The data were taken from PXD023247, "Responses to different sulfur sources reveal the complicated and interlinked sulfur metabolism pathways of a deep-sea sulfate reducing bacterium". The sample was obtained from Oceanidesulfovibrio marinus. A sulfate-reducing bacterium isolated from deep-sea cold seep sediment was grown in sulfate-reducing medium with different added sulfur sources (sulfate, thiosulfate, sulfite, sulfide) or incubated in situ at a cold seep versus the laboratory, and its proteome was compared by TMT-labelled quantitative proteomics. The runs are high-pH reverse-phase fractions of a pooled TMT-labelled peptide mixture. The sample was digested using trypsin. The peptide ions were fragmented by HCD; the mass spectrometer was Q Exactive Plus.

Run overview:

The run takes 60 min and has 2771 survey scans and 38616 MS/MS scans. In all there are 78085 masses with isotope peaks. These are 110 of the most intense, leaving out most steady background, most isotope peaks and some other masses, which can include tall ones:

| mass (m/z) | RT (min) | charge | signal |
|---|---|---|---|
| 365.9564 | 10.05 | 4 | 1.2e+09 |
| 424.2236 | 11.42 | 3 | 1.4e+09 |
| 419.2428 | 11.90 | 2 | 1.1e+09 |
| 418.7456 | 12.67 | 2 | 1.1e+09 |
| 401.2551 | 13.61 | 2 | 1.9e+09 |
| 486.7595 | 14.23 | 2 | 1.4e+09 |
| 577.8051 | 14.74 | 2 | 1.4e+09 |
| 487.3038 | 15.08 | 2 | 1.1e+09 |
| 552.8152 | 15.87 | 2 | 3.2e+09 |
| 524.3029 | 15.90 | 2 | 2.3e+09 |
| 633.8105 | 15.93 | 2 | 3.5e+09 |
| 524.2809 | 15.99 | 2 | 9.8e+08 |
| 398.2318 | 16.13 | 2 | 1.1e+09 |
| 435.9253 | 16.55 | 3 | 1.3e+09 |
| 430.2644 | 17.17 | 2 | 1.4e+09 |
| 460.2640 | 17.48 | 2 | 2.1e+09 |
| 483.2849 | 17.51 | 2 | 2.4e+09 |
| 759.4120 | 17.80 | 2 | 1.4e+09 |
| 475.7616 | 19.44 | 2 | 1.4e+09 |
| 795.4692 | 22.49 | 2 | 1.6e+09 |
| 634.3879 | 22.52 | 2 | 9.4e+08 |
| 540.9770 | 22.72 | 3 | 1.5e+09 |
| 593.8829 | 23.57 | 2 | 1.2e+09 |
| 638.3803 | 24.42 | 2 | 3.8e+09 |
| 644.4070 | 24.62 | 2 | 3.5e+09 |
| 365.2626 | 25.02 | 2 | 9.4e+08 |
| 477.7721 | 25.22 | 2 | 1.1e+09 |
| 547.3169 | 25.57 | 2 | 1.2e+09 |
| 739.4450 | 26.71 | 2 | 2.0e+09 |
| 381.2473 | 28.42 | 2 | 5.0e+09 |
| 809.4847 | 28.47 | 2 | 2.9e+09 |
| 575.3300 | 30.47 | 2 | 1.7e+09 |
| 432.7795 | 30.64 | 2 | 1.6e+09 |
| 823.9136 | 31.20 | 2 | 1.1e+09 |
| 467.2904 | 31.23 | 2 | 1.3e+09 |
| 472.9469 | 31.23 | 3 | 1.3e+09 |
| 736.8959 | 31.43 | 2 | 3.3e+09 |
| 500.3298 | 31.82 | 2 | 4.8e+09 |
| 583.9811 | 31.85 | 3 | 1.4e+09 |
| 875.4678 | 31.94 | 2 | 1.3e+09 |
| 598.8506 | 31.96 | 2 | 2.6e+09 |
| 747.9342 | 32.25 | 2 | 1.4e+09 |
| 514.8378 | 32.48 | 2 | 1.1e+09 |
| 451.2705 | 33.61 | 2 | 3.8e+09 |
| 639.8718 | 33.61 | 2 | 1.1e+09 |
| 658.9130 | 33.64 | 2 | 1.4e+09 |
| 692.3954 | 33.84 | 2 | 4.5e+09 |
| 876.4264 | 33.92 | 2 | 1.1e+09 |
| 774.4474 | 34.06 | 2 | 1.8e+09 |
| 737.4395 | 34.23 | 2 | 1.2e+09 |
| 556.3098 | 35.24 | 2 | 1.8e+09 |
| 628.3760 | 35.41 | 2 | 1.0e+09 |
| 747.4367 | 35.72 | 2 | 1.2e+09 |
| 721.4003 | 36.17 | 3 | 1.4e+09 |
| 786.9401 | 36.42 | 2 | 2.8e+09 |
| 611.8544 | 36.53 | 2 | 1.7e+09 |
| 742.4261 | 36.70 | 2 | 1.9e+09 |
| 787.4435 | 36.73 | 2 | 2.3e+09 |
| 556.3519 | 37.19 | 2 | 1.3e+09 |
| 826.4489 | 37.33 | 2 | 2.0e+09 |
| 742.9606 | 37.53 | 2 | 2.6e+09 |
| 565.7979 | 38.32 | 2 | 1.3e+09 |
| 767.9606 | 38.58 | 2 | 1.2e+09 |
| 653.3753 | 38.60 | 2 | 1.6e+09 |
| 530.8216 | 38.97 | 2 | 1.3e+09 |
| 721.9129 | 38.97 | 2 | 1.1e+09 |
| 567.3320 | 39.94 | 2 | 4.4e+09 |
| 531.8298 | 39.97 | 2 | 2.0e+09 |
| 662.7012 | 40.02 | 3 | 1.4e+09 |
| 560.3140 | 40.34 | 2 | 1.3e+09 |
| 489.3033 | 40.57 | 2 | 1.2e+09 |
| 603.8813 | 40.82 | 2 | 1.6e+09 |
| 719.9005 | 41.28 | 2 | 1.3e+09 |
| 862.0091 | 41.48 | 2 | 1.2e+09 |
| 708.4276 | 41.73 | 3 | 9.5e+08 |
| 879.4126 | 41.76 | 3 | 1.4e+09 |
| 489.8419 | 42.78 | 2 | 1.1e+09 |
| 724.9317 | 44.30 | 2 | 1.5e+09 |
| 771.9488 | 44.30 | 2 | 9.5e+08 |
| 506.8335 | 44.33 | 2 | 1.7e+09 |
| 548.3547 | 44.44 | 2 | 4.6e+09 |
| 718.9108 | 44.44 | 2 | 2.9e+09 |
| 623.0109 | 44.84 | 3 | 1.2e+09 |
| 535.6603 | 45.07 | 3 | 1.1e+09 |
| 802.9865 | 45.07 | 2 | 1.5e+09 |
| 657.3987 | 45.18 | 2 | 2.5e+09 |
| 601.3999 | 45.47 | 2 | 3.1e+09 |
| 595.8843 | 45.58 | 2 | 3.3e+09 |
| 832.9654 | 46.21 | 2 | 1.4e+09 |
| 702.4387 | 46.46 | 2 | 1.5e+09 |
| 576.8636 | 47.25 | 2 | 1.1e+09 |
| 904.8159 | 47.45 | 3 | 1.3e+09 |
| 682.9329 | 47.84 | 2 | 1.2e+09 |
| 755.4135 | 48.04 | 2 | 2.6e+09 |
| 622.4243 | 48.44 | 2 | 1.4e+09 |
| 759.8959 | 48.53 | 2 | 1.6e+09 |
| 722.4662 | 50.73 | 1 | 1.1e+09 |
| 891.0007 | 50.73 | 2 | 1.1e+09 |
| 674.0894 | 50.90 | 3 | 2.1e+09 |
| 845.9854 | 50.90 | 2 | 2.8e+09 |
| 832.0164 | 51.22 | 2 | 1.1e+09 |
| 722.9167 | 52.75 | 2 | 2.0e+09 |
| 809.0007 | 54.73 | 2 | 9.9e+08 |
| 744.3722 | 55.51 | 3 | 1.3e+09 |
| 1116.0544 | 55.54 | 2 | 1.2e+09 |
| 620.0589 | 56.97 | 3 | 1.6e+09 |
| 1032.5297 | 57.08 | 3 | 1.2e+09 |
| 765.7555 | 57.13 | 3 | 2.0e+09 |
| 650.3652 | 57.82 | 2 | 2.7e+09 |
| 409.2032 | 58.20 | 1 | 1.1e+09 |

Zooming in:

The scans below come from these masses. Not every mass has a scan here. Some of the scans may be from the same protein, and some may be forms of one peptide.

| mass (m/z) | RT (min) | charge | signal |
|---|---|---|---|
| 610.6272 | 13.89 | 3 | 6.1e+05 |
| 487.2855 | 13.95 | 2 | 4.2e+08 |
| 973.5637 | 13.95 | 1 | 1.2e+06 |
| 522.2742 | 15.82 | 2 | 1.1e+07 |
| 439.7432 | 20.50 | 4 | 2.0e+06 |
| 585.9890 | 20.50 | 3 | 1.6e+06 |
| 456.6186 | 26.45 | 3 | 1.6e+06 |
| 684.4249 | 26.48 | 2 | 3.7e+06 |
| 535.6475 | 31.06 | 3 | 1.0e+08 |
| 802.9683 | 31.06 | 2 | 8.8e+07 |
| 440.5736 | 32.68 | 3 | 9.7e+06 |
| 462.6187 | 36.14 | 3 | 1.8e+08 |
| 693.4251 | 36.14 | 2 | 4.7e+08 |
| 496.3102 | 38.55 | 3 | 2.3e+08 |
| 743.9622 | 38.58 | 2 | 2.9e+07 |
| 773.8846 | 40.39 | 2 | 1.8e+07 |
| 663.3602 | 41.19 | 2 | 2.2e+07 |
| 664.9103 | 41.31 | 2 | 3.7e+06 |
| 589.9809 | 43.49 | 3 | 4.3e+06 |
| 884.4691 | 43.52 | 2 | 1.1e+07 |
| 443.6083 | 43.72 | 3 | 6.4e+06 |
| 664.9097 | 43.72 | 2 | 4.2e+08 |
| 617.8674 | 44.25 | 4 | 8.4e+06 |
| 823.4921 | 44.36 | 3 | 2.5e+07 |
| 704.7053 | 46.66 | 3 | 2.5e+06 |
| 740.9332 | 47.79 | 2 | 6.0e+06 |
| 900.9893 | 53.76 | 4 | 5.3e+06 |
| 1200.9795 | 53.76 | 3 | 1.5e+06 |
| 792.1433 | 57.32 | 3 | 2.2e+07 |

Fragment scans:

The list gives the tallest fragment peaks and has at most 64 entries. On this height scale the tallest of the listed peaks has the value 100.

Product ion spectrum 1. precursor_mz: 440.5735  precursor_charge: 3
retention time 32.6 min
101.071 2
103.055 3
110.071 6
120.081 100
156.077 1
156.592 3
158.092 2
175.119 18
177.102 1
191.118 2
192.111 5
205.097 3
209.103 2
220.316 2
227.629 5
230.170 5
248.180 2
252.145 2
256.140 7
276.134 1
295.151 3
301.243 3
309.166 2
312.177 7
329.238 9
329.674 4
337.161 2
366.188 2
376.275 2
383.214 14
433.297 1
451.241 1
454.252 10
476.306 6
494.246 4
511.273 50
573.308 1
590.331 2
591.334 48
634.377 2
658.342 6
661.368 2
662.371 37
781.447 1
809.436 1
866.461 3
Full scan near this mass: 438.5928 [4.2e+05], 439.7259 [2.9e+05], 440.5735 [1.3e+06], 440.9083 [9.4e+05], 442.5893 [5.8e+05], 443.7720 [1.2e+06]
Peak annotations: 175.119: y1 +R, 312.177: y2 +H, 156.592: y2^2, 383.214: y3 +A, 192.111: y3^2, 454.252: y4 +A, 227.629: y4^2, 511.273: y5 +G, 256.140: y5^2, 658.342: y6 +F, 329.674: y6^2, 329.238: b1 +[TMT6plex]-V, 476.306: b2 +F, 591.334: b3 +D, 662.371: b4 +A, 809.436: b5 +F, 866.461: b6 +G, 158.092: y1-NH3, 295.151: y2-NH3, 366.188: y3-NH3, 494.246: y5-NH3, 301.243: a1, 634.377: a4, 781.447: a5, 177.102: internal FG-CO, 205.097: internal FG, 209.103: internal AH, 276.134: internal AFG, 337.161: internal GAAH, 110.071: immonium H, 120.081: immonium F, 230.170: intact tag
Peptide: [TMT6plex]-VFDAFGAAHR
Posterior probability: 0.99

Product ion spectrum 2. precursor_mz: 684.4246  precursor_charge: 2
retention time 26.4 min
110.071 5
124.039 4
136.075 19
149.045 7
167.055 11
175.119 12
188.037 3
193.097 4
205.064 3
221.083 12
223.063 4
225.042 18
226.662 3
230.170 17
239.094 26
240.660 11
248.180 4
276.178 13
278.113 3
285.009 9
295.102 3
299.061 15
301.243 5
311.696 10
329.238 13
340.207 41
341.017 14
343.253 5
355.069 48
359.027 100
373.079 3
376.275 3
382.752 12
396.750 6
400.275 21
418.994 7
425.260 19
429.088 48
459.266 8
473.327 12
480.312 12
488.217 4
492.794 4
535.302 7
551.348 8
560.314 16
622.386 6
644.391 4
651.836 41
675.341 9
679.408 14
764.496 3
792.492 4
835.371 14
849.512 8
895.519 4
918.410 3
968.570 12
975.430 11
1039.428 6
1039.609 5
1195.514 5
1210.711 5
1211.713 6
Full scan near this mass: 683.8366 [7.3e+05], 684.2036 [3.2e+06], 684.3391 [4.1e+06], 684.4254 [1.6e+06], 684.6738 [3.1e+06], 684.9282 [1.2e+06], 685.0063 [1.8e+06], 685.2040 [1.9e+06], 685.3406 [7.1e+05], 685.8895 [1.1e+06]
Peak annotations: 376.275: y1 +K[TMT6plex], 473.327: y2 +P, 644.391: y4 +GN, 968.570: y8, 1039.609: y9 +A, 329.238: b1 +[TMT6plex]-V, 400.275: b2 +A, 895.519: b8, 301.243: a1, 230.170: intact tag
Peptide: [TMT6plex]-VAPGGIGNPK[TMT6plex]
Posterior probability: 0.90
Apparently also in the isolation window: [TMT6plex]-LHAAGLGYGM[Oxidation]C[Carbamidomethyl]DTGGGLR [z=3] - 175.119: y1, 459.266: y5, 480.312: b2, 551.348: b3, 560.314: y6, 622.386: b4, 675.341: y7, 679.408: b5, 792.492: b6, 835.371: y8, 849.512: b7, 1039.428: y10

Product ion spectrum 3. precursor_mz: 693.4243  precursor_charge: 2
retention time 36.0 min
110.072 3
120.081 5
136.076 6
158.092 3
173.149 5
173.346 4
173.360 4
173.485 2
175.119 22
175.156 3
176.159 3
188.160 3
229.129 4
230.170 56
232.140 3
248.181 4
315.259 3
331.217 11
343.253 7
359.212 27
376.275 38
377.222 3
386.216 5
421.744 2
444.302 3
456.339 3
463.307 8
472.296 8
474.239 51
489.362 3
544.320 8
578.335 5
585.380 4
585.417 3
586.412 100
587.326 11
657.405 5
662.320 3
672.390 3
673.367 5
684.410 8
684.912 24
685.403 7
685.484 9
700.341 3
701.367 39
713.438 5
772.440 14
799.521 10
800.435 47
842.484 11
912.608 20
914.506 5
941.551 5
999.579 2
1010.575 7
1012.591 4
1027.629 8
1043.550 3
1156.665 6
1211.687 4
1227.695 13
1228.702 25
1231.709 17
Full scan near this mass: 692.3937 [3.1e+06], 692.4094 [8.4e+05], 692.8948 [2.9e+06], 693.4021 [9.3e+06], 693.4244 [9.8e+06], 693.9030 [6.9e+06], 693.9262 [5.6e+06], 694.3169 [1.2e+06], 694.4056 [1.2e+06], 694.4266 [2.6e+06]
Peak annotations: 376.275: y1 +K[TMT6plex], 489.362: y2 +L, 586.412: y3 +P, 685.484: y4 +V, 799.521: y5 +N, 912.608: y6 +L, 1027.629: y7 +D, 359.212: b1 +[TMT6plex]-E, 474.239: b2 +D, 587.326: b3 +L, 701.367: b4 +N, 800.435: b5 +V, 1010.575: b7 +PL, 331.217: a1, 673.367: a4, 772.440: a5, 684.410: prec-H2O^2, 684.912: prec-NH3^2, 230.170: intact tag
Peptide: [TMT6plex]-EDLNVPLK[TMT6plex]
Posterior probability: 0.99

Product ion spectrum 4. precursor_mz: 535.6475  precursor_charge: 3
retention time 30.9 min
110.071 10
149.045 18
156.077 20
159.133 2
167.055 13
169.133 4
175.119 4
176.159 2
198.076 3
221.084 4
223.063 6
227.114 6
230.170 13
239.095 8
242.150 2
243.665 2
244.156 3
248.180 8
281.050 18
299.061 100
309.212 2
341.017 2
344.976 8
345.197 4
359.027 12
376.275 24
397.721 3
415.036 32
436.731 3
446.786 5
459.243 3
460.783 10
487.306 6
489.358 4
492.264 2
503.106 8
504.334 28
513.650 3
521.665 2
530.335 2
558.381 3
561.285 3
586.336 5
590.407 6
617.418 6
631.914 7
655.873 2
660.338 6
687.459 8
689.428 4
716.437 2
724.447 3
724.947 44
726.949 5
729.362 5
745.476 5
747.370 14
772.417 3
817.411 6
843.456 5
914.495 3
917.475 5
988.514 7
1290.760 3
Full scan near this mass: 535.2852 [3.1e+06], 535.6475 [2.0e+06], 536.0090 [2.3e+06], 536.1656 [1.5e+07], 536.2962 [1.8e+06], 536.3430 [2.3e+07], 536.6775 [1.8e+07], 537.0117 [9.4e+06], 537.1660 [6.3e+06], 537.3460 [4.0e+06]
Peak annotations: 376.275: y1 +K[TMT6plex], 504.334: y2 +Q, 617.418: y3 +I, 309.212: y3^2, 745.476: y5 +GA, 660.338: b4, 747.370: b5 +S, 917.475: b7 +IG, 988.514: b8 +A, 487.306: y2-NH3, 244.156: y2-NH3^2, 729.362: b5-H2O, 230.170: intact tag
Peptide: [TMT6plex]-EVSDSIGAIQK[TMT6plex]
Posterior probability: 0.99

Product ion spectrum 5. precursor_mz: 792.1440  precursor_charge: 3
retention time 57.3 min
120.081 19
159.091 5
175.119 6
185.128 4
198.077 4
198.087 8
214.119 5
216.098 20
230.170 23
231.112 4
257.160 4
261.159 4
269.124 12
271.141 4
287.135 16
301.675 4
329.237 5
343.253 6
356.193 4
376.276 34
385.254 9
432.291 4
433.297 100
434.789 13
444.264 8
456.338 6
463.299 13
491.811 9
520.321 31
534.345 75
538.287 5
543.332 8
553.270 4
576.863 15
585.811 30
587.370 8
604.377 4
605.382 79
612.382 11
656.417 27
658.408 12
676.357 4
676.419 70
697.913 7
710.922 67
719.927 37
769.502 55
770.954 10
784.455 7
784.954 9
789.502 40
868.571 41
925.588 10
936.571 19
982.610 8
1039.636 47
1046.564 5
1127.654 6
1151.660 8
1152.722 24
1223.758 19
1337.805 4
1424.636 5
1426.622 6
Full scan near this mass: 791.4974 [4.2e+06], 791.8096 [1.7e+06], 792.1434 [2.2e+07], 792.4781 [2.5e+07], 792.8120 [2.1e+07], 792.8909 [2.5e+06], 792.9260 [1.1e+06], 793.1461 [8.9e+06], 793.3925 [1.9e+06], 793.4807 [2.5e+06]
Peak annotations: 376.276: y1 +K[TMT6plex], 433.297: y2 +G, 534.345: y3 +T, 605.382: y4 +A, 676.419: y5 +A, 789.502: y6 +L, 936.571: y7 +F, 1151.660: y9 +NT, 329.237: b1 +[TMT6plex]-V, 444.264: b2 +D, 543.332: b3 +V, 656.417: b4 +L, 769.502: b5 +I, 868.571: b6 +V, 925.588: b7 +G, 982.610: b8 +G, 1039.636: b9 +G, 1152.722: b10 +I, 1223.758: b11 +A, 1337.805: b12 +N, 587.370: y4-H2O, 658.408: y5-H2O, 185.128: internal IA, 198.087: internal NT-H2O, 214.119: internal VGG, 216.098: internal NT, 261.159: internal FL, 269.124: internal ANT-H2O, 271.141: internal VGGG, 287.135: internal ANT, 356.193: internal GIAN, 120.081: immonium F, 230.170: intact tag
Peptide: [TMT6plex]-VDVLIVGGGIANTFLAATGK[TMT6plex]
Posterior probability: 0.99

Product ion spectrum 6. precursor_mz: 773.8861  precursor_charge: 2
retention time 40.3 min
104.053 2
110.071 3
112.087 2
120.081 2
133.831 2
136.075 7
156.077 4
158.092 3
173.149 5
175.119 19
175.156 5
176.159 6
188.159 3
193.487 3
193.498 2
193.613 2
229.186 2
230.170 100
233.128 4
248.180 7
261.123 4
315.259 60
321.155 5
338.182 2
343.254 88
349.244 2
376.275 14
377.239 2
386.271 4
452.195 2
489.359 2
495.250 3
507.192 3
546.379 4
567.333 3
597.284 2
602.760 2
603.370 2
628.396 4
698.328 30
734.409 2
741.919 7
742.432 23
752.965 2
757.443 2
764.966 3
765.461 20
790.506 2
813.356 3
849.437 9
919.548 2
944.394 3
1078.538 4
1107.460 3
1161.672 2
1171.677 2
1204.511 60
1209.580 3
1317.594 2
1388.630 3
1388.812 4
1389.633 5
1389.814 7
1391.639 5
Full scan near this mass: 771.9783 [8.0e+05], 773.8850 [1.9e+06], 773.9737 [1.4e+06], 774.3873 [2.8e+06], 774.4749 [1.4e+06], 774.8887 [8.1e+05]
Peak annotations: 175.119: y1 +R, 338.182: y2 +Y, 597.284: y5 +GAM, 698.328: y6 +T, 813.356: y7 +D, 944.394: y8 +M, 1107.460: y9 +Y, 1204.511: y10 +P, 602.760: y10^2, 343.254: b1 +[TMT6plex]-I, 603.370: b3 +PY, 734.409: b4 +M, 849.437: b5 +D, 1078.538: b8 +TGA, 1209.580: b9 +M, 158.092: y1-NH3, 321.155: y2-NH3, 452.195: y3-NH3, 315.259: a1, 233.128: internal PY-CO, 261.123: internal PY, 507.192: internal PYMD, 104.053: immonium M, 112.087: immonium R-NH3, 136.075: immonium Y, 230.170: intact tag
Peptide: [TMT6plex]-IPYMDTGAMYR
Posterior probability: 0.99

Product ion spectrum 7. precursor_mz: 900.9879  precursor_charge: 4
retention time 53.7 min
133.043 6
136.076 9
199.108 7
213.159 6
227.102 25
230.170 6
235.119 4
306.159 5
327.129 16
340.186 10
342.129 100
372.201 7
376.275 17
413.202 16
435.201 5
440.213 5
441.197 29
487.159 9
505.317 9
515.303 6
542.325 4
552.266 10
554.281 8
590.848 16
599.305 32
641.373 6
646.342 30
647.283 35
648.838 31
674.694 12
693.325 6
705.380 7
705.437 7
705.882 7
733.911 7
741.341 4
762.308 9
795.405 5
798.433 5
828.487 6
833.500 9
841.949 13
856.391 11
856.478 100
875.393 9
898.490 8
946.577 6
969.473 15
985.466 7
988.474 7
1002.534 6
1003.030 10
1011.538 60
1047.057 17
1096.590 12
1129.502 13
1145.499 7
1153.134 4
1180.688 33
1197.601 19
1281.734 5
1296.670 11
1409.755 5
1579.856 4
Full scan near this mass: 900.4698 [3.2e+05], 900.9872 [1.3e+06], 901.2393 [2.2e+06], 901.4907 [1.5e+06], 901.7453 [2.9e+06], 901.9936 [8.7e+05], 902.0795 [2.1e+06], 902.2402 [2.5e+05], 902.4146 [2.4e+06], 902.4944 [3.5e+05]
Peak annotations: 376.275: y1 +K[TMT6plex], 505.317: y2 +E, 705.437: y4 +TV, 833.500: y5 +Q, 946.577: y6 +L, 542.325: y7^2 +H, 1180.688: y8 +P, 590.848: y8^2, 1281.734: y9 +T, 641.373: y9^2, 733.911: y11^2 +NA, 798.433: y12^2 +E, 841.949: y13^2 +S, 898.490: y14^2 +L, 1011.538: y16^2 +PE, 674.694: y16^3, 1047.057: y17^2 +A, 1096.590: y18^2 +V, 1153.134: y19^2 +I, 515.303: b3 +[TMT6plex]-GVE, 646.342: b4 +M, 856.478: b6 +PL, 1197.601: b9 +PED, 1296.670: b10 +V, 1409.755: b11 +I, 1579.856: b13 +VA, 1002.534: y16-H2O^2, 1003.030: y16-NH3^2, 828.487: a6, 199.108: internal TP, 213.159: internal VI, 227.102: internal PE, 235.119: internal PH, 340.186: internal LPE, 342.129: internal PED, 441.197: internal PEDV, 552.266: internal PLPED, 554.281: internal PEDVI, 230.170: intact tag
Peptide: [TMT6plex]-GVEMPLPEDVIVAPELSENATPHLQTVEK[TMT6plex]
Posterior probability: 0.99
Apparently also in the isolation window: [TMT6plex]-TAC[Carbamidomethyl]M[Oxidation]YIC[Carbamidomethyl]PNDLMILDPDEMR [z=3] - 306.159: y2, 435.201: y3, 647.283: y5, 762.308: y6, 875.393: y7, 985.466: b6, 988.474: y8, 1145.499: b7

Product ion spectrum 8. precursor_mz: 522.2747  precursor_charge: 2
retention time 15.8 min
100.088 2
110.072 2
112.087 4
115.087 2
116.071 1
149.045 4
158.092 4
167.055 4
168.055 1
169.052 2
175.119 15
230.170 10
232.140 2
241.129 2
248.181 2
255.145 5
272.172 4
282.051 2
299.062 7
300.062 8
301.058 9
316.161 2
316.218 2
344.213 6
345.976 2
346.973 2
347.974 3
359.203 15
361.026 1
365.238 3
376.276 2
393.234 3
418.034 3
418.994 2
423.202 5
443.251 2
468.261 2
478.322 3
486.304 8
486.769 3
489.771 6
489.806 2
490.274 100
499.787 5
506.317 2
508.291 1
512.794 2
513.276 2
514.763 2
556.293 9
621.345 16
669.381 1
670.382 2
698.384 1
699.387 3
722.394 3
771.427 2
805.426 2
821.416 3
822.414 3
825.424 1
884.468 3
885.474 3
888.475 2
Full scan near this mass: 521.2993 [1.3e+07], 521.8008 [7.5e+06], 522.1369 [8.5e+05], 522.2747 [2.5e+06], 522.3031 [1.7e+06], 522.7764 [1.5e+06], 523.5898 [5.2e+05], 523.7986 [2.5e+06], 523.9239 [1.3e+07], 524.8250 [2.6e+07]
Peak annotations: none
Peptide: unassigned

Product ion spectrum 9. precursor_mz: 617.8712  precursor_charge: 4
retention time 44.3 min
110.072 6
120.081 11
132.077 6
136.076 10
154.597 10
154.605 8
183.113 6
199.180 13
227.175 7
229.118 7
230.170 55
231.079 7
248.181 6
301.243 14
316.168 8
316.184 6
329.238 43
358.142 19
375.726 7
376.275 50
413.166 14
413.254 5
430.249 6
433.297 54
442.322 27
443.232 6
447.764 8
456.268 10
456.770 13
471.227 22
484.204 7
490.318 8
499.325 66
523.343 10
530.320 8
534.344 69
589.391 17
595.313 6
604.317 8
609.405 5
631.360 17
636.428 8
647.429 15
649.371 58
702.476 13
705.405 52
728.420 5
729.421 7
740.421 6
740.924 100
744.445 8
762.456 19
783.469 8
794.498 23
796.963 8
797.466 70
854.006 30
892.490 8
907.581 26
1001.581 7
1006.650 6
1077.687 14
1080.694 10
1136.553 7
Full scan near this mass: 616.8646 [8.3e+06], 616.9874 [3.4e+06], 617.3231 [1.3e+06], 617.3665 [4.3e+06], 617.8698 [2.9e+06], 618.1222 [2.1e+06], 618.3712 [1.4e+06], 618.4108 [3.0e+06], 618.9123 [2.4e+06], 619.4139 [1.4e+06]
Peak annotations: 376.275: y1 +K[TMT6plex], 433.297: y2 +G, 534.344: y3 +T, 649.371: y4 +D, 762.456: y5 +I, 430.249: b2 +[TMT6plex]-EA, 499.325: b5^2 +PLK[TMT6plex], 705.405: b9^2, 740.924: b10^2 +A, 797.466: b11^2 +I, 854.006: b12^2 +L, 631.360: y4-H2O, 316.184: y4-H2O^2, 744.445: y5-H2O, 490.318: b5-H2O^2, 199.180: internal IL-CO, 227.175: internal IL, 229.118: internal ID, 413.166: internal PAED, 484.204: internal PAEDA, 230.170: intact tag
Peptide: [TMT6plex]-EAPLK[TMT6plex]PAEDAILIDTGK[TMT6plex]
Posterior probability: 0.99
Apparently also in the isolation window: [TMT6plex]-VIFIGTK[TMT6plex] [z=2] - 442.322: b2, 589.391: b3, 647.429: y4, 702.476: b4, 794.498: y5, 907.581: y6

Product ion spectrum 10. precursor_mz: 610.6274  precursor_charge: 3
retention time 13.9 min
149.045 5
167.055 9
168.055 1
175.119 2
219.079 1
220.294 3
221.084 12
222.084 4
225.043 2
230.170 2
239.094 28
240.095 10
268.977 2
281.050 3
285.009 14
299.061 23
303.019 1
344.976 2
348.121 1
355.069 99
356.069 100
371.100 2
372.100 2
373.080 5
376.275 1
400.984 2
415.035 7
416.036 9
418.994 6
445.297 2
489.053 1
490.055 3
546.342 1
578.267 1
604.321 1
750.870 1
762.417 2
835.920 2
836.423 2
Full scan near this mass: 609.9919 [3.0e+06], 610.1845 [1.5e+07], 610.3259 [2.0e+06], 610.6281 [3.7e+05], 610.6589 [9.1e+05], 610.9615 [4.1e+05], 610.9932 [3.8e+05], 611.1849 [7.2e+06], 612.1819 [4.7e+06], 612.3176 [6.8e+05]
Peak annotations: none
Peptide: unassigned

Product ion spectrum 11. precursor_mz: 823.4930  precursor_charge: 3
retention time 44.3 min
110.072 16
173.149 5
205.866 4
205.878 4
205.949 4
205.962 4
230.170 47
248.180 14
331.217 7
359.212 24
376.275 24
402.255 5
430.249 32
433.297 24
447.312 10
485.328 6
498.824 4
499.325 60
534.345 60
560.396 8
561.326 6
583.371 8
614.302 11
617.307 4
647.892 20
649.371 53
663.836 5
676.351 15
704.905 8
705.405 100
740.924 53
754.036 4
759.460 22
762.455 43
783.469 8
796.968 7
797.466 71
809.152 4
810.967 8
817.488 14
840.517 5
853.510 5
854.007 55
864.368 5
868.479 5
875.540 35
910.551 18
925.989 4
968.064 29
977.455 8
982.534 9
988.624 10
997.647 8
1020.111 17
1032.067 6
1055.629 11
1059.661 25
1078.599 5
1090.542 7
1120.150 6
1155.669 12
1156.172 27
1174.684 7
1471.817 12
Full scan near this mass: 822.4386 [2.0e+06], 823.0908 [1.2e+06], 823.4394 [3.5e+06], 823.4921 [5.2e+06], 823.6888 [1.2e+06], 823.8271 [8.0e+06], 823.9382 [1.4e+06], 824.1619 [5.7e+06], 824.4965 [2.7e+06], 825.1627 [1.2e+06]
The same neutral mass as scan 9, in a different charge state and at about the same time. Shared peaks include that scan's b10^2, b11^2, b12^2, y1, y2, y3, y4 and y5.
Peak annotations: 376.275: y1 +K[TMT6plex], 433.297: y2 +G, 534.345: y3 +T, 649.371: y4 +D, 762.455: y5 +I, 875.540: y6 +L, 988.624: y7 +I, 1059.661: y8 +A, 1174.684: y9 +D, 1471.817: y12 +PAE, 1020.111: y15^2 +PLK[TMT6plex], 1055.629: y16^2 +A, 359.212: b1 +[TMT6plex]-E, 430.249: b2 +A, 997.647: b5 +PLK[TMT6plex], 499.325: b5^2, 583.371: b7^2 +PA, 647.892: b8^2 +E, 705.405: b9^2 +D, 740.924: b10^2 +A, 797.466: b11^2 +I, 854.007: b12^2 +L, 910.551: b13^2 +I, 968.064: b14^2 +D, 331.217: a1, 402.255: a2, 817.488: prec-H2O^3, 230.170: intact tag
Peptide: [TMT6plex]-EAPLK[TMT6plex]PAEDAILIDTGK[TMT6plex]
Posterior probability: 0.99

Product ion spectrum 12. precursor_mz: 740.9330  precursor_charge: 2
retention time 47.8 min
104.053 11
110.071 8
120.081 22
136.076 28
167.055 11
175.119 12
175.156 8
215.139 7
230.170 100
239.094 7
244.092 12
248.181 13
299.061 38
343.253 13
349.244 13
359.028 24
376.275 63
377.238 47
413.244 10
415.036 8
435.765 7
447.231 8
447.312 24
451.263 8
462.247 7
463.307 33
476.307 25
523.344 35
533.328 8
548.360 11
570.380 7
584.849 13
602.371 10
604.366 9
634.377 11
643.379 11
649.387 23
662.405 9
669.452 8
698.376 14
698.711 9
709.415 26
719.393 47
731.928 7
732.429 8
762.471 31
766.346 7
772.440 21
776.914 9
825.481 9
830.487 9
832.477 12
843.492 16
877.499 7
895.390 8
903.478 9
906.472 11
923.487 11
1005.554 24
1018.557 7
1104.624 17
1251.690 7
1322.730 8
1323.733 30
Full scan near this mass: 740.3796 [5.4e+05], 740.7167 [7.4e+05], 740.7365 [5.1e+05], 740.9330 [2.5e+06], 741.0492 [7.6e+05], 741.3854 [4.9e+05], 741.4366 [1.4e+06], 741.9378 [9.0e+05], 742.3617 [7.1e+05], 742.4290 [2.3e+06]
Peak annotations: 376.275: y1 +K[TMT6plex], 463.307: y2 +S, 649.387: y3 +W, 762.471: y4 +I, 877.499: y5 +D, 1005.554: y7 +GA, 1104.624: y8 +V, 377.238: b1 +[TMT6plex]-F, 476.307: b2 +V, 533.328: b3 +G, 604.366: b4 +A, 719.393: b5 +D, 832.477: b6 +I, 1018.557: b7 +W, 349.244: a1, 731.928: prec-H2O^2, 244.092: internal GAD, 120.081: immonium F, 230.170: intact tag, 732.429: prec-H2O^2 13C
Peptide: [TMT6plex]-FVGADIWSK[TMT6plex]
Posterior probability: 0.99

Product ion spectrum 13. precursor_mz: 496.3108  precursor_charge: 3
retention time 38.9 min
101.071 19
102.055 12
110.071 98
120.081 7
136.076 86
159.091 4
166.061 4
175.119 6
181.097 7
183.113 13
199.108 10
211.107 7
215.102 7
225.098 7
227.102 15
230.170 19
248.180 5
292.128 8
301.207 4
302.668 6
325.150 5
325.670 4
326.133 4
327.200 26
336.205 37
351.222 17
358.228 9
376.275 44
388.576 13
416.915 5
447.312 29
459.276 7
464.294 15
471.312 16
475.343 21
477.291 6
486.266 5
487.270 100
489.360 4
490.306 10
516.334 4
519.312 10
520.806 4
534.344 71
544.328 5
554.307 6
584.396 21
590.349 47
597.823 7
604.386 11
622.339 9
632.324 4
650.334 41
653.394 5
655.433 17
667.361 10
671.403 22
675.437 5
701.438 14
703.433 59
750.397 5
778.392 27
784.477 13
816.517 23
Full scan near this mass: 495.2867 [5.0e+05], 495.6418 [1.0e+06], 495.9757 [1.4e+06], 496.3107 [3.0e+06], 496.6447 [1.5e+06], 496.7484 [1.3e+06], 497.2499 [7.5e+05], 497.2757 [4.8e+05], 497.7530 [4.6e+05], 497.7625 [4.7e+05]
Peak annotations: 376.275: y1 +K[TMT6plex], 447.312: y2 +A, 534.344: y3 +S, 671.403: y4 +H, 336.205: y4^2, 301.207: b1 +[TMT6plex]-A, 519.312: b3 +FA, 590.349: b4 +A, 703.433: b5 +L, 816.517: b6 +I, 477.291: b7^2 +H, 520.806: b8^2 +S, 516.334: y3-H2O, 653.394: y4-H2O, 327.200: y4-H2O^2, 675.437: a5, 490.306: prec-H2O^3, 225.098: internal HS, 110.071: immonium H, 120.081: immonium F, 230.170: intact tag
Peptide: [TMT6plex]-AFAALIHSAK[TMT6plex]
Posterior probability: 0.99

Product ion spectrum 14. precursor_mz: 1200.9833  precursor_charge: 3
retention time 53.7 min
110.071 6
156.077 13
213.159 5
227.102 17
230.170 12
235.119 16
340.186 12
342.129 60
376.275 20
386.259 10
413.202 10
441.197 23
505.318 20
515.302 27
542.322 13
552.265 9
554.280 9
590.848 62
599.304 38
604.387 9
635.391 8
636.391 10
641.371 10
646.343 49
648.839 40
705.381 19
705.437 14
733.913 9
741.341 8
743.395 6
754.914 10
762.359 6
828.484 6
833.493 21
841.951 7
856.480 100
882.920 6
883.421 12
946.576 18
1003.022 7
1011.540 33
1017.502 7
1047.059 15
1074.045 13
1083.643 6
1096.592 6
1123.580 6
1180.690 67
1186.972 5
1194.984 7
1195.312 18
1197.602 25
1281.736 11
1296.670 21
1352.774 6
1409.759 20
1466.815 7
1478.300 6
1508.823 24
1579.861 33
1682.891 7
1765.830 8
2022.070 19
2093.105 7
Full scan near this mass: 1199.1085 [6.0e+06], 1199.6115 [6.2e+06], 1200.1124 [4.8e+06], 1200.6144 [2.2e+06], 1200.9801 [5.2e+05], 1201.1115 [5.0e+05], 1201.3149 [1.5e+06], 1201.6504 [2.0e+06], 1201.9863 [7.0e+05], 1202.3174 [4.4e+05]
The same neutral mass as scan 7, at another charge and at about the same time. Shared peaks include that scan's y8^2, y9, y9^2, y11^2, y13^2, y16^2, y17^2 and y18^2.
Peak annotations: 376.275: y1 +K[TMT6plex], 505.318: y2 +E, 604.387: y3 +V, 705.437: y4 +T, 833.493: y5 +Q, 946.576: y6 +L, 1083.643: y7 +H, 542.322: y7^2, 1180.690: y8 +P, 590.848: y8^2, 1281.736: y9 +T, 641.371: y9^2, 1352.774: y10 +A, 1466.815: y11 +N, 733.913: y11^2, 1682.891: y13 +SE, 841.951: y13^2, 2022.070: y16 +PEL, 1011.540: y16^2, 2093.105: y17 +A, 1047.059: y17^2, 1096.592: y18^2 +V, 1478.300: y25^2, 386.259: b2 +[TMT6plex]-GV, 515.302: b3 +E, 646.343: b4 +M, 743.395: b5 +P, 856.480: b6 +L, 1197.602: b9 +PED, 1296.670: b10 +V, 1409.759: b11 +I, 1508.823: b12 +V, 1579.861: b13 +A, 1003.022: y16-NH3^2, 828.484: a6, 1194.984: prec-H2O^3, 1195.312: prec-NH3^3, 213.159: internal VI, 227.102: internal PE, 235.119: internal PH, 340.186: internal LPE, 342.129: internal PED, 441.197: internal PEDV, 552.265: internal PLPED, 554.280: internal PEDVI, 110.071: immonium H, 230.170: intact tag
Peptide: [TMT6plex]-GVEMPLPEDVIVAPELSENATPHLQTVEK[TMT6plex]
Posterior probability: 0.99

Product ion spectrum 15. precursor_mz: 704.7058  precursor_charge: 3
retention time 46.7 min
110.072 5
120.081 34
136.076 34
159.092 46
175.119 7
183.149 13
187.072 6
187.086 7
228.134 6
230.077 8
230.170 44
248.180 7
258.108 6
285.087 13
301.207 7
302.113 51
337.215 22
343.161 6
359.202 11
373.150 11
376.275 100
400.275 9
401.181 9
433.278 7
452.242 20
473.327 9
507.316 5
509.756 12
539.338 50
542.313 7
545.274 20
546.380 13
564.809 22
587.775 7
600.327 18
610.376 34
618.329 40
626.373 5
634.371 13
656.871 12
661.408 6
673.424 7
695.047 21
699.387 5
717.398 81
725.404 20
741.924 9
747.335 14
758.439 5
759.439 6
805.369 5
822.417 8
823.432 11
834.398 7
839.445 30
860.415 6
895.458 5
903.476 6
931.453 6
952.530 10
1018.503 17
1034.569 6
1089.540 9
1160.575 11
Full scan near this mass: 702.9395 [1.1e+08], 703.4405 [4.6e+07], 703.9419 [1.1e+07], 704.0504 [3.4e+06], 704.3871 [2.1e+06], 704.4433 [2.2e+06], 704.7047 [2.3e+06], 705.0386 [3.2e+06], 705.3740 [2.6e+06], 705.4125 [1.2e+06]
Peak annotations: 376.275: y1 +K[TMT6plex], 539.338: y2 +Y, 610.376: y3 +A, 725.404: y4 +D, 839.445: y5 +N, 952.530: y6 +L, 618.329: b4, 717.398: b5 +V, 903.476: b6 +W, 1018.503: b7 +D, 1089.540: b8 +A, 1160.575: b9 +A, 822.417: y5-NH3, 699.387: b5-H2O, 187.072: internal DA, 228.134: internal LN, 230.077: internal ND, 258.108: internal DAA, 302.113: internal WD, 343.161: internal LND, 373.150: internal WDA, 401.181: internal VWD, 136.076: immonium Y, 159.092: immonium W, 230.170: intact tag
Peptide: [TMT6plex]-SATEVWDAALNDAYK[TMT6plex]
Posterior probability: 0.99

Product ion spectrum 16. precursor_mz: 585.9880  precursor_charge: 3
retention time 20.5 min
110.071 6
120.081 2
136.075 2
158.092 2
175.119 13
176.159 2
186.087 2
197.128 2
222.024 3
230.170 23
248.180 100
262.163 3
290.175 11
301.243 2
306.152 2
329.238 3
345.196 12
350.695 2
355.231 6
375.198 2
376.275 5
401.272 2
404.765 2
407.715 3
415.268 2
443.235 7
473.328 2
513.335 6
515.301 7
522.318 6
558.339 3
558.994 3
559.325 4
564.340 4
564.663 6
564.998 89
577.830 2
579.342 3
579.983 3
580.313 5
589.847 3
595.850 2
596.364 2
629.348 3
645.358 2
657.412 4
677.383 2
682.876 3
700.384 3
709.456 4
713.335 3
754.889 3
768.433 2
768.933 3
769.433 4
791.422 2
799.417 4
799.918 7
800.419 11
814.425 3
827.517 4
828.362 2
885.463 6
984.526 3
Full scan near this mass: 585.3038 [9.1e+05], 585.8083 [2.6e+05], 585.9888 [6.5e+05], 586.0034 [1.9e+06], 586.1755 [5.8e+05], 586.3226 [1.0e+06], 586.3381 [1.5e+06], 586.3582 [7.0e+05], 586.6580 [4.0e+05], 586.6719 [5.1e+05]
Peak annotations: 175.119: y1 +R, 713.335: y5, 828.362: y6 +D, 415.268: b3^2 +[TMT6plex]-K[TMT6plex]NQ, 522.318: b5^2 +VD, 595.850: b6^2 +F, 677.383: b7^2 +Y, 791.422: b9^2 +NN, 158.092: y1-NH3, 579.983: prec-H2O^3, 580.313: prec-NH3^3, 120.081: immonium F, 136.075: immonium Y, 230.170: intact tag
Peptide: [TMT6plex]-K[TMT6plex]NQVDFYNNR
Posterior probability: 0.90

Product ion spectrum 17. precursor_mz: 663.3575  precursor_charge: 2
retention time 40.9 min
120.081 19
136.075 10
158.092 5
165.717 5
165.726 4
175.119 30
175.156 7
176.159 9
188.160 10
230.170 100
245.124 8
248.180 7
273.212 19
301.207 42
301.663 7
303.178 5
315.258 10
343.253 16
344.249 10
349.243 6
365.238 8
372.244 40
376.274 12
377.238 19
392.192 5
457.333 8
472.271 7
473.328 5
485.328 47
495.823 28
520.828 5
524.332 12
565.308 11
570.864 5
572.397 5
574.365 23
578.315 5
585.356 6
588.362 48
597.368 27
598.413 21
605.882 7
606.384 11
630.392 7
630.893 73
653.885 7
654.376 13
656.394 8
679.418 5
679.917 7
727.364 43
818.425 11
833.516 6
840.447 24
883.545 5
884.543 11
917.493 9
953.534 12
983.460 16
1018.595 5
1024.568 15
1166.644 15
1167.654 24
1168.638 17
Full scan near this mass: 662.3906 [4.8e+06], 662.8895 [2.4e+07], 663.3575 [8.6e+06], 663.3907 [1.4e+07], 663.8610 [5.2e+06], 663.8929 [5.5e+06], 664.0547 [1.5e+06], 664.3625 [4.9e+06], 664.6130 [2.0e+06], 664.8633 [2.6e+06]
Peak annotations: 175.119: y1 +R, 565.308: y5, 983.460: y9, 343.253: b1 +[TMT6plex]-I, 818.425: b6, 917.493: b7 +V, 158.092: y1-NH3, 245.124: y2-NH3, 392.192: y3-NH3, 315.258: a1, 473.328: a3, 120.081: immonium F, 230.170: intact tag
Peptide: [TMT6plex]-ISAMEGVFSR
Posterior probability: 0.80
Not ruled out: other, probability 0.20

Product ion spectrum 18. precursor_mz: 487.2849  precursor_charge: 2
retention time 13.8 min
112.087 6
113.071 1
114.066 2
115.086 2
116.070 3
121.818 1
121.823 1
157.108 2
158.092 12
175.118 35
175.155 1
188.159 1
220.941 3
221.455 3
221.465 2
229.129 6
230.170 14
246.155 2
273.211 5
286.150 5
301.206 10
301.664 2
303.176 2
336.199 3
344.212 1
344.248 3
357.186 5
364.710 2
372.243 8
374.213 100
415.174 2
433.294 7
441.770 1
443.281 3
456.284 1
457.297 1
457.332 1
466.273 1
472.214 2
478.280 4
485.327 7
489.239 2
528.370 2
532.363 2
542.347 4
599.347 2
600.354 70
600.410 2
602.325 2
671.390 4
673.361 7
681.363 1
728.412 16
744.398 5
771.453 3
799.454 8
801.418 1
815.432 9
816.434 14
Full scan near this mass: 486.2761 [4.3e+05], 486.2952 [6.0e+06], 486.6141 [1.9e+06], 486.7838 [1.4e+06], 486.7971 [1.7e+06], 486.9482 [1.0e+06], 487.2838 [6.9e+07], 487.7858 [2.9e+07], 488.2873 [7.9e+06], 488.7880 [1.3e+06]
Peak annotations: 175.118: y1 +R, 246.155: y2 +A, 303.176: y3 +G, 374.213: y4 +A, 489.239: y5 +D, 602.325: y6 +L, 301.664: y6^2, 673.361: y7 +A, 301.206: b1 +[TMT6plex]-A, 372.243: b2 +A, 485.327: b3 +L, 600.354: b4 +D, 671.390: b5 +A, 728.412: b6 +G, 799.454: b7 +A, 157.108: y1-H2O, 158.092: y1-NH3, 229.129: y2-NH3, 286.150: y3-NH3, 357.186: y4-NH3, 472.214: y5-NH3, 273.211: a1, 344.248: a2, 457.332: a3, 771.453: a7, 478.280: prec-H2O^2, 112.087: immonium R-NH3, 230.170: intact tag
Peptide: [TMT6plex]-AALDAGAR
Posterior probability: 0.98

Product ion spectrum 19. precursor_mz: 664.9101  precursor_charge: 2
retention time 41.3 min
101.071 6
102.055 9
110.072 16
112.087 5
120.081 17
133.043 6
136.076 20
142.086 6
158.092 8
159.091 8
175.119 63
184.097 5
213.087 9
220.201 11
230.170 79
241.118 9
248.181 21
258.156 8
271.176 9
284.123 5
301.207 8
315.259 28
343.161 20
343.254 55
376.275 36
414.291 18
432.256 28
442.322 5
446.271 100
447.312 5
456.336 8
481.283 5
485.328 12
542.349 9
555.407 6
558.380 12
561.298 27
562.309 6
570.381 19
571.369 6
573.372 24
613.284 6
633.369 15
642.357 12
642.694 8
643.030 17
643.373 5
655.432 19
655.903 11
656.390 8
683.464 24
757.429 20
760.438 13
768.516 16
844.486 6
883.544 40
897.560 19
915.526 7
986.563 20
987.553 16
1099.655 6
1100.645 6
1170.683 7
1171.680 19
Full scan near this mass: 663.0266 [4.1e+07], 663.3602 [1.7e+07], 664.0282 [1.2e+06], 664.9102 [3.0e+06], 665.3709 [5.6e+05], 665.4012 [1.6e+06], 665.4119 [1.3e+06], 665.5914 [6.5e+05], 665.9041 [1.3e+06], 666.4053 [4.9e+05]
Peak annotations: 175.119: y1 +R, 446.271: y4 +GTI, 561.298: y5 +D, 844.486: y8 +GLI, 915.526: y9 +A, 986.563: y10 +A, 343.254: b1 +[TMT6plex]-L, 414.291: b2 +A, 485.328: b3 +A, 542.349: b4 +G, 655.432: b5 +L, 768.516: b6 +I, 883.544: b7 +D, 158.092: y1-NH3, 271.176: y2-NH3, 315.259: a1, 655.903: prec-H2O^2, 656.390: prec-NH3^2, 112.087: immonium R-NH3, 230.170: intact tag
Peptide: [TMT6plex]-LAAGLIDGTIR
Posterior probability: 0.99

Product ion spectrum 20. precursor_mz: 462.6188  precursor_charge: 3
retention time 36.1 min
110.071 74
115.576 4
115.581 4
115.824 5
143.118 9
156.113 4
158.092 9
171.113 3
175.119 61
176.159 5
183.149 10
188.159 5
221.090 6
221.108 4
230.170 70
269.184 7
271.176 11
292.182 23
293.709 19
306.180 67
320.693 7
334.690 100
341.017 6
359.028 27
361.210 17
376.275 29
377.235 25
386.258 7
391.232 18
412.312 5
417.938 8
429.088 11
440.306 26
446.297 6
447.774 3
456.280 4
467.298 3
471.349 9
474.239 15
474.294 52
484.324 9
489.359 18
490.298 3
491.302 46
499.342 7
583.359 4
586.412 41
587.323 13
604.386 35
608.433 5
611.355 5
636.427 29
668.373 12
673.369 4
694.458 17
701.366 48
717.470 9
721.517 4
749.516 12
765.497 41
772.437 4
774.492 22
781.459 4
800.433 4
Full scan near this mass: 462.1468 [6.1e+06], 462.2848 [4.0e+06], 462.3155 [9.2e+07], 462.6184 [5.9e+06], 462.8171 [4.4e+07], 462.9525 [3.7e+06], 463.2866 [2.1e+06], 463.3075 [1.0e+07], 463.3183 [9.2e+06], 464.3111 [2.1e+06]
The same neutral mass as scan 3, in a different charge state and at about the same time. Recurring here: that scan's b2, b3, b4, b5, y1, y2 and y3.
Peak annotations: 376.275: y1 +K[TMT6plex], 489.359: y2 +L, 586.412: y3 +P, 293.709: y3^2, 474.239: b2 +[TMT6plex]-ED, 587.323: b3 +L, 701.366: b4 +N, 800.433: b5 +V, 471.349: y2-H2O, 673.369: a4, 772.437: a5, 230.170: intact tag
Peptide: [TMT6plex]-EDLNVPLK[TMT6plex]
Posterior probability: 0.95
Apparently also in the isolation window: [TMT6plex]-MLHGLLK[TMT6plex]D [z=3] - 474.294: b2, 491.302: y2, 604.386: y3, 611.355: b3, 668.373: b4, 717.470: y4, 774.492: y5, 781.459: b5

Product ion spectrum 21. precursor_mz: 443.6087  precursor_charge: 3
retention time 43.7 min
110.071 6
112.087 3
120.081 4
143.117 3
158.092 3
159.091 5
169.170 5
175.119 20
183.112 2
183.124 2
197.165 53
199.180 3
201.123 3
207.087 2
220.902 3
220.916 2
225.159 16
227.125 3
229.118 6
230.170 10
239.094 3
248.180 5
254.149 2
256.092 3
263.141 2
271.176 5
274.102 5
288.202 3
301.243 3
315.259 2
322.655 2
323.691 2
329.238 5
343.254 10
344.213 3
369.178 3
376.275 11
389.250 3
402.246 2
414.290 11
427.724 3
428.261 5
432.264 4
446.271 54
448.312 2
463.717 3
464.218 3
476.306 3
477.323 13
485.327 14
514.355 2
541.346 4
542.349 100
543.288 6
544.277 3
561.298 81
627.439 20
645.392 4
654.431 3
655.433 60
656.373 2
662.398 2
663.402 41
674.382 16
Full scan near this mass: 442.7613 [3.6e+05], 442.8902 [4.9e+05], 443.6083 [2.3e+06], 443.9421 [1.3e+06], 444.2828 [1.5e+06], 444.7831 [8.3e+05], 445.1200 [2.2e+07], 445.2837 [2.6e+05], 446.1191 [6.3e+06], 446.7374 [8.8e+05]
Same neutral mass as scan 19, at another charge, but 2 min later. Recurring here: scan 19's b1, b2, b3, b4, b5, y1, y4 and y5.
Peak annotations: 175.119: y1 +R, 288.202: y2 +I, 389.250: y3 +T, 446.271: y4 +G, 561.298: y5 +D, 674.382: y6 +I, 343.254: b1 +[TMT6plex]-L, 414.290: b2 +A, 485.327: b3 +A, 542.349: b4 +G, 655.433: b5 +L, 158.092: y1-NH3, 271.176: y2-NH3, 428.261: y4-H2O, 543.288: y5-H2O, 544.277: y5-NH3, 656.373: y6-H2O, 315.259: a1, 514.355: a4, 627.439: a5, 201.123: internal ID-CO, 229.118: internal ID, 256.092: internal DGT-H2O, 274.102: internal DGT, 112.087: immonium R-NH3, 230.170: intact tag
Peptide: [TMT6plex]-LAAGLIDGTIR
Posterior probability: 0.99

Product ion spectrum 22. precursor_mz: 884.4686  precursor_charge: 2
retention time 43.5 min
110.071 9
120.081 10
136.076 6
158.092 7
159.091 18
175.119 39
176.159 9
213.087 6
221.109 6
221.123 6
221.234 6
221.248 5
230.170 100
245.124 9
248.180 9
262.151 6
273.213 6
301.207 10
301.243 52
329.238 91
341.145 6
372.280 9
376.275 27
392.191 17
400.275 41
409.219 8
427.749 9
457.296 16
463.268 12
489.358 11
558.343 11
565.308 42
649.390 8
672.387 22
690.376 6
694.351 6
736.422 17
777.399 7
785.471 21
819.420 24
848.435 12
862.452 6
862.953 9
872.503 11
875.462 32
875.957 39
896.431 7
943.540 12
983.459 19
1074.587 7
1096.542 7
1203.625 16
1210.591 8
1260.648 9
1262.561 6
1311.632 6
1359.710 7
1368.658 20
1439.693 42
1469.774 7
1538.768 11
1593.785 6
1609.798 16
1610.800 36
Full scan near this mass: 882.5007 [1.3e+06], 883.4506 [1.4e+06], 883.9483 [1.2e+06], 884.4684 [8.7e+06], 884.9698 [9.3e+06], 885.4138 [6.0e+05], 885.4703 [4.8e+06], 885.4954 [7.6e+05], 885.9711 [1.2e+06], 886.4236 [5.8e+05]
Peak annotations: 175.119: y1 +R, 262.151: y2 +S, 409.219: y3 +F, 565.308: y5 +GV, 694.351: y6 +E, 896.431: y8 +AM, 983.459: y9 +S, 1096.542: y10 +I, 1210.591: y11 +N, 1311.632: y12 +T, 1368.658: y13 +G, 1439.693: y14 +A, 329.238: b1 +[TMT6plex]-V, 400.275: b2 +A, 457.296: b3 +G, 558.343: b4 +T, 672.387: b5 +N, 785.471: b6 +I, 872.503: b7 +S, 943.540: b8 +A, 1074.587: b9 +M, 1203.625: b10 +E, 1260.648: b11 +G, 1359.710: b12 +V, 158.092: y1-NH3, 245.124: y2-NH3, 392.191: y3-NH3, 301.243: a1, 372.280: a2, 875.462: prec-H2O^2, 875.957: prec-NH3^2, 120.081: immonium F, 230.170: intact tag
Peptide: [TMT6plex]-VAGTNISAMEGVFSR
Posterior probability: 0.99

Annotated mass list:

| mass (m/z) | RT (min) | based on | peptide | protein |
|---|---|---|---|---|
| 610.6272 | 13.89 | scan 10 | no label | - |
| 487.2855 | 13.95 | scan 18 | [TMT6plex]-AALDAGAR | pgk |
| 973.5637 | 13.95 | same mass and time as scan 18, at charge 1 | [TMT6plex]-AALDAGAR | pgk |
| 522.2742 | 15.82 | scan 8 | no label | - |
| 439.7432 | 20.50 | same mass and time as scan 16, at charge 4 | [TMT6plex]-K[TMT6plex]NQVDFYNNR | xsc |
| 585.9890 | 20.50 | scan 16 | [TMT6plex]-K[TMT6plex]NQVDFYNNR | xsc |
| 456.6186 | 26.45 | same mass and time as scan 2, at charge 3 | [TMT6plex]-VAPGGIGNPK[TMT6plex] | xsc |
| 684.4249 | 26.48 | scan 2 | [TMT6plex]-VAPGGIGNPK[TMT6plex] | xsc |
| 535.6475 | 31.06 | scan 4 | [TMT6plex]-EVSDSIGAIQK[TMT6plex] | HAMP domain-containing protein (A0ABX6NJH4) |
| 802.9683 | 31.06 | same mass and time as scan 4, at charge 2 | [TMT6plex]-EVSDSIGAIQK[TMT6plex] | HAMP domain-containing protein (A0ABX6NJH4) |
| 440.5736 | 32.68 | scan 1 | [TMT6plex]-VFDAFGAAHR | pgk |
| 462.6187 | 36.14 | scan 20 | [TMT6plex]-EDLNVPLK[TMT6plex] | pgk |
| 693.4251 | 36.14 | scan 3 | [TMT6plex]-EDLNVPLK[TMT6plex] | pgk |
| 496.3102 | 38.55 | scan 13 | [TMT6plex]-AFAALIHSAK[TMT6plex] | pgk |
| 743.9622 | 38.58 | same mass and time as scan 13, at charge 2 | [TMT6plex]-AFAALIHSAK[TMT6plex] | pgk |
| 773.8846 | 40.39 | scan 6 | [TMT6plex]-IPYMDTGAMYR | cmk |
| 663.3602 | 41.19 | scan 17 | [TMT6plex]-ISAMEGVFSR (uncertain) | HAMP domain-containing protein (A0ABX6NJH4), if the peptide is right |
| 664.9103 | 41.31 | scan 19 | [TMT6plex]-LAAGLIDGTIR | DUF1311 domain-containing protein (A0ABX6NJU2) |
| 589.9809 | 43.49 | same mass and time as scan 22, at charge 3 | [TMT6plex]-VAGTNISAMEGVFSR | HAMP domain-containing protein (A0ABX6NJH4) |
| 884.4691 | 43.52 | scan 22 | [TMT6plex]-VAGTNISAMEGVFSR | HAMP domain-containing protein (A0ABX6NJH4) |
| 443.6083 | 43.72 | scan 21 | [TMT6plex]-LAAGLIDGTIR | DUF1311 domain-containing protein (A0ABX6NJU2) |
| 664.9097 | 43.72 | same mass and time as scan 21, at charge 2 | [TMT6plex]-LAAGLIDGTIR | DUF1311 domain-containing protein (A0ABX6NJU2) |
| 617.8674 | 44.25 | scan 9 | [TMT6plex]-EAPLK[TMT6plex]PAEDAILIDTGK[TMT6plex] | cmk |
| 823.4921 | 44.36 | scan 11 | [TMT6plex]-EAPLK[TMT6plex]PAEDAILIDTGK[TMT6plex] | cmk |
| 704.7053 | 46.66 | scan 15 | [TMT6plex]-SATEVWDAALNDAYK[TMT6plex] | DUF1311 domain-containing protein (A0ABX6NJU2) |
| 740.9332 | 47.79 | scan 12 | [TMT6plex]-FVGADIWSK[TMT6plex] | xsc |
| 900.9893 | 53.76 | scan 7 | [TMT6plex]-GVEMPLPEDVIVAPELSENATPHLQTVEK[TMT6plex] | pgk |
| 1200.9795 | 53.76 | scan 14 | [TMT6plex]-GVEMPLPEDVIVAPELSENATPHLQTVEK[TMT6plex] | pgk |
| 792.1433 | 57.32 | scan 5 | [TMT6plex]-VDVLIVGGGIANTFLAATGK[TMT6plex] | pgk |

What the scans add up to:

- Scans 1, 3, 5, 7, 13, 14, 18 and 20: 6 peptides of Phosphoglycerate kinase (pgk, A0A6P1ZLI5). These scans cover residues 20-27, 46-53, 137-146, 208-227, 253-281 and 298-307 of its 392 residues.
- Scans 2, 12 and 16: 3 peptides of Sulfoacetaldehyde acetyltransferase (xsc, A0ABX6NHX6). These scans cover residues 180-189 and 486-504 of its 581 residues.
- Scans 4 and 22: 2 peptides of HAMP domain-containing protein (E8L03_16170, A0ABX6NJH4). These scans cover residues 597-622 of its 715 residues. Scan 17 may belong here too.
- Scans 6, 9 and 11: 2 peptides of Cytidylate kinase (cmk, A0ABX6NG19). These scans cover residues 32-42 and 192-208 of its 226 residues.
- Scans 15, 19 and 21: 2 peptides of DUF1311 domain-containing protein (E8L03_16810, A0ABX6NJU2). These scans cover residues 72-86 and 117-127 of its 157 residues.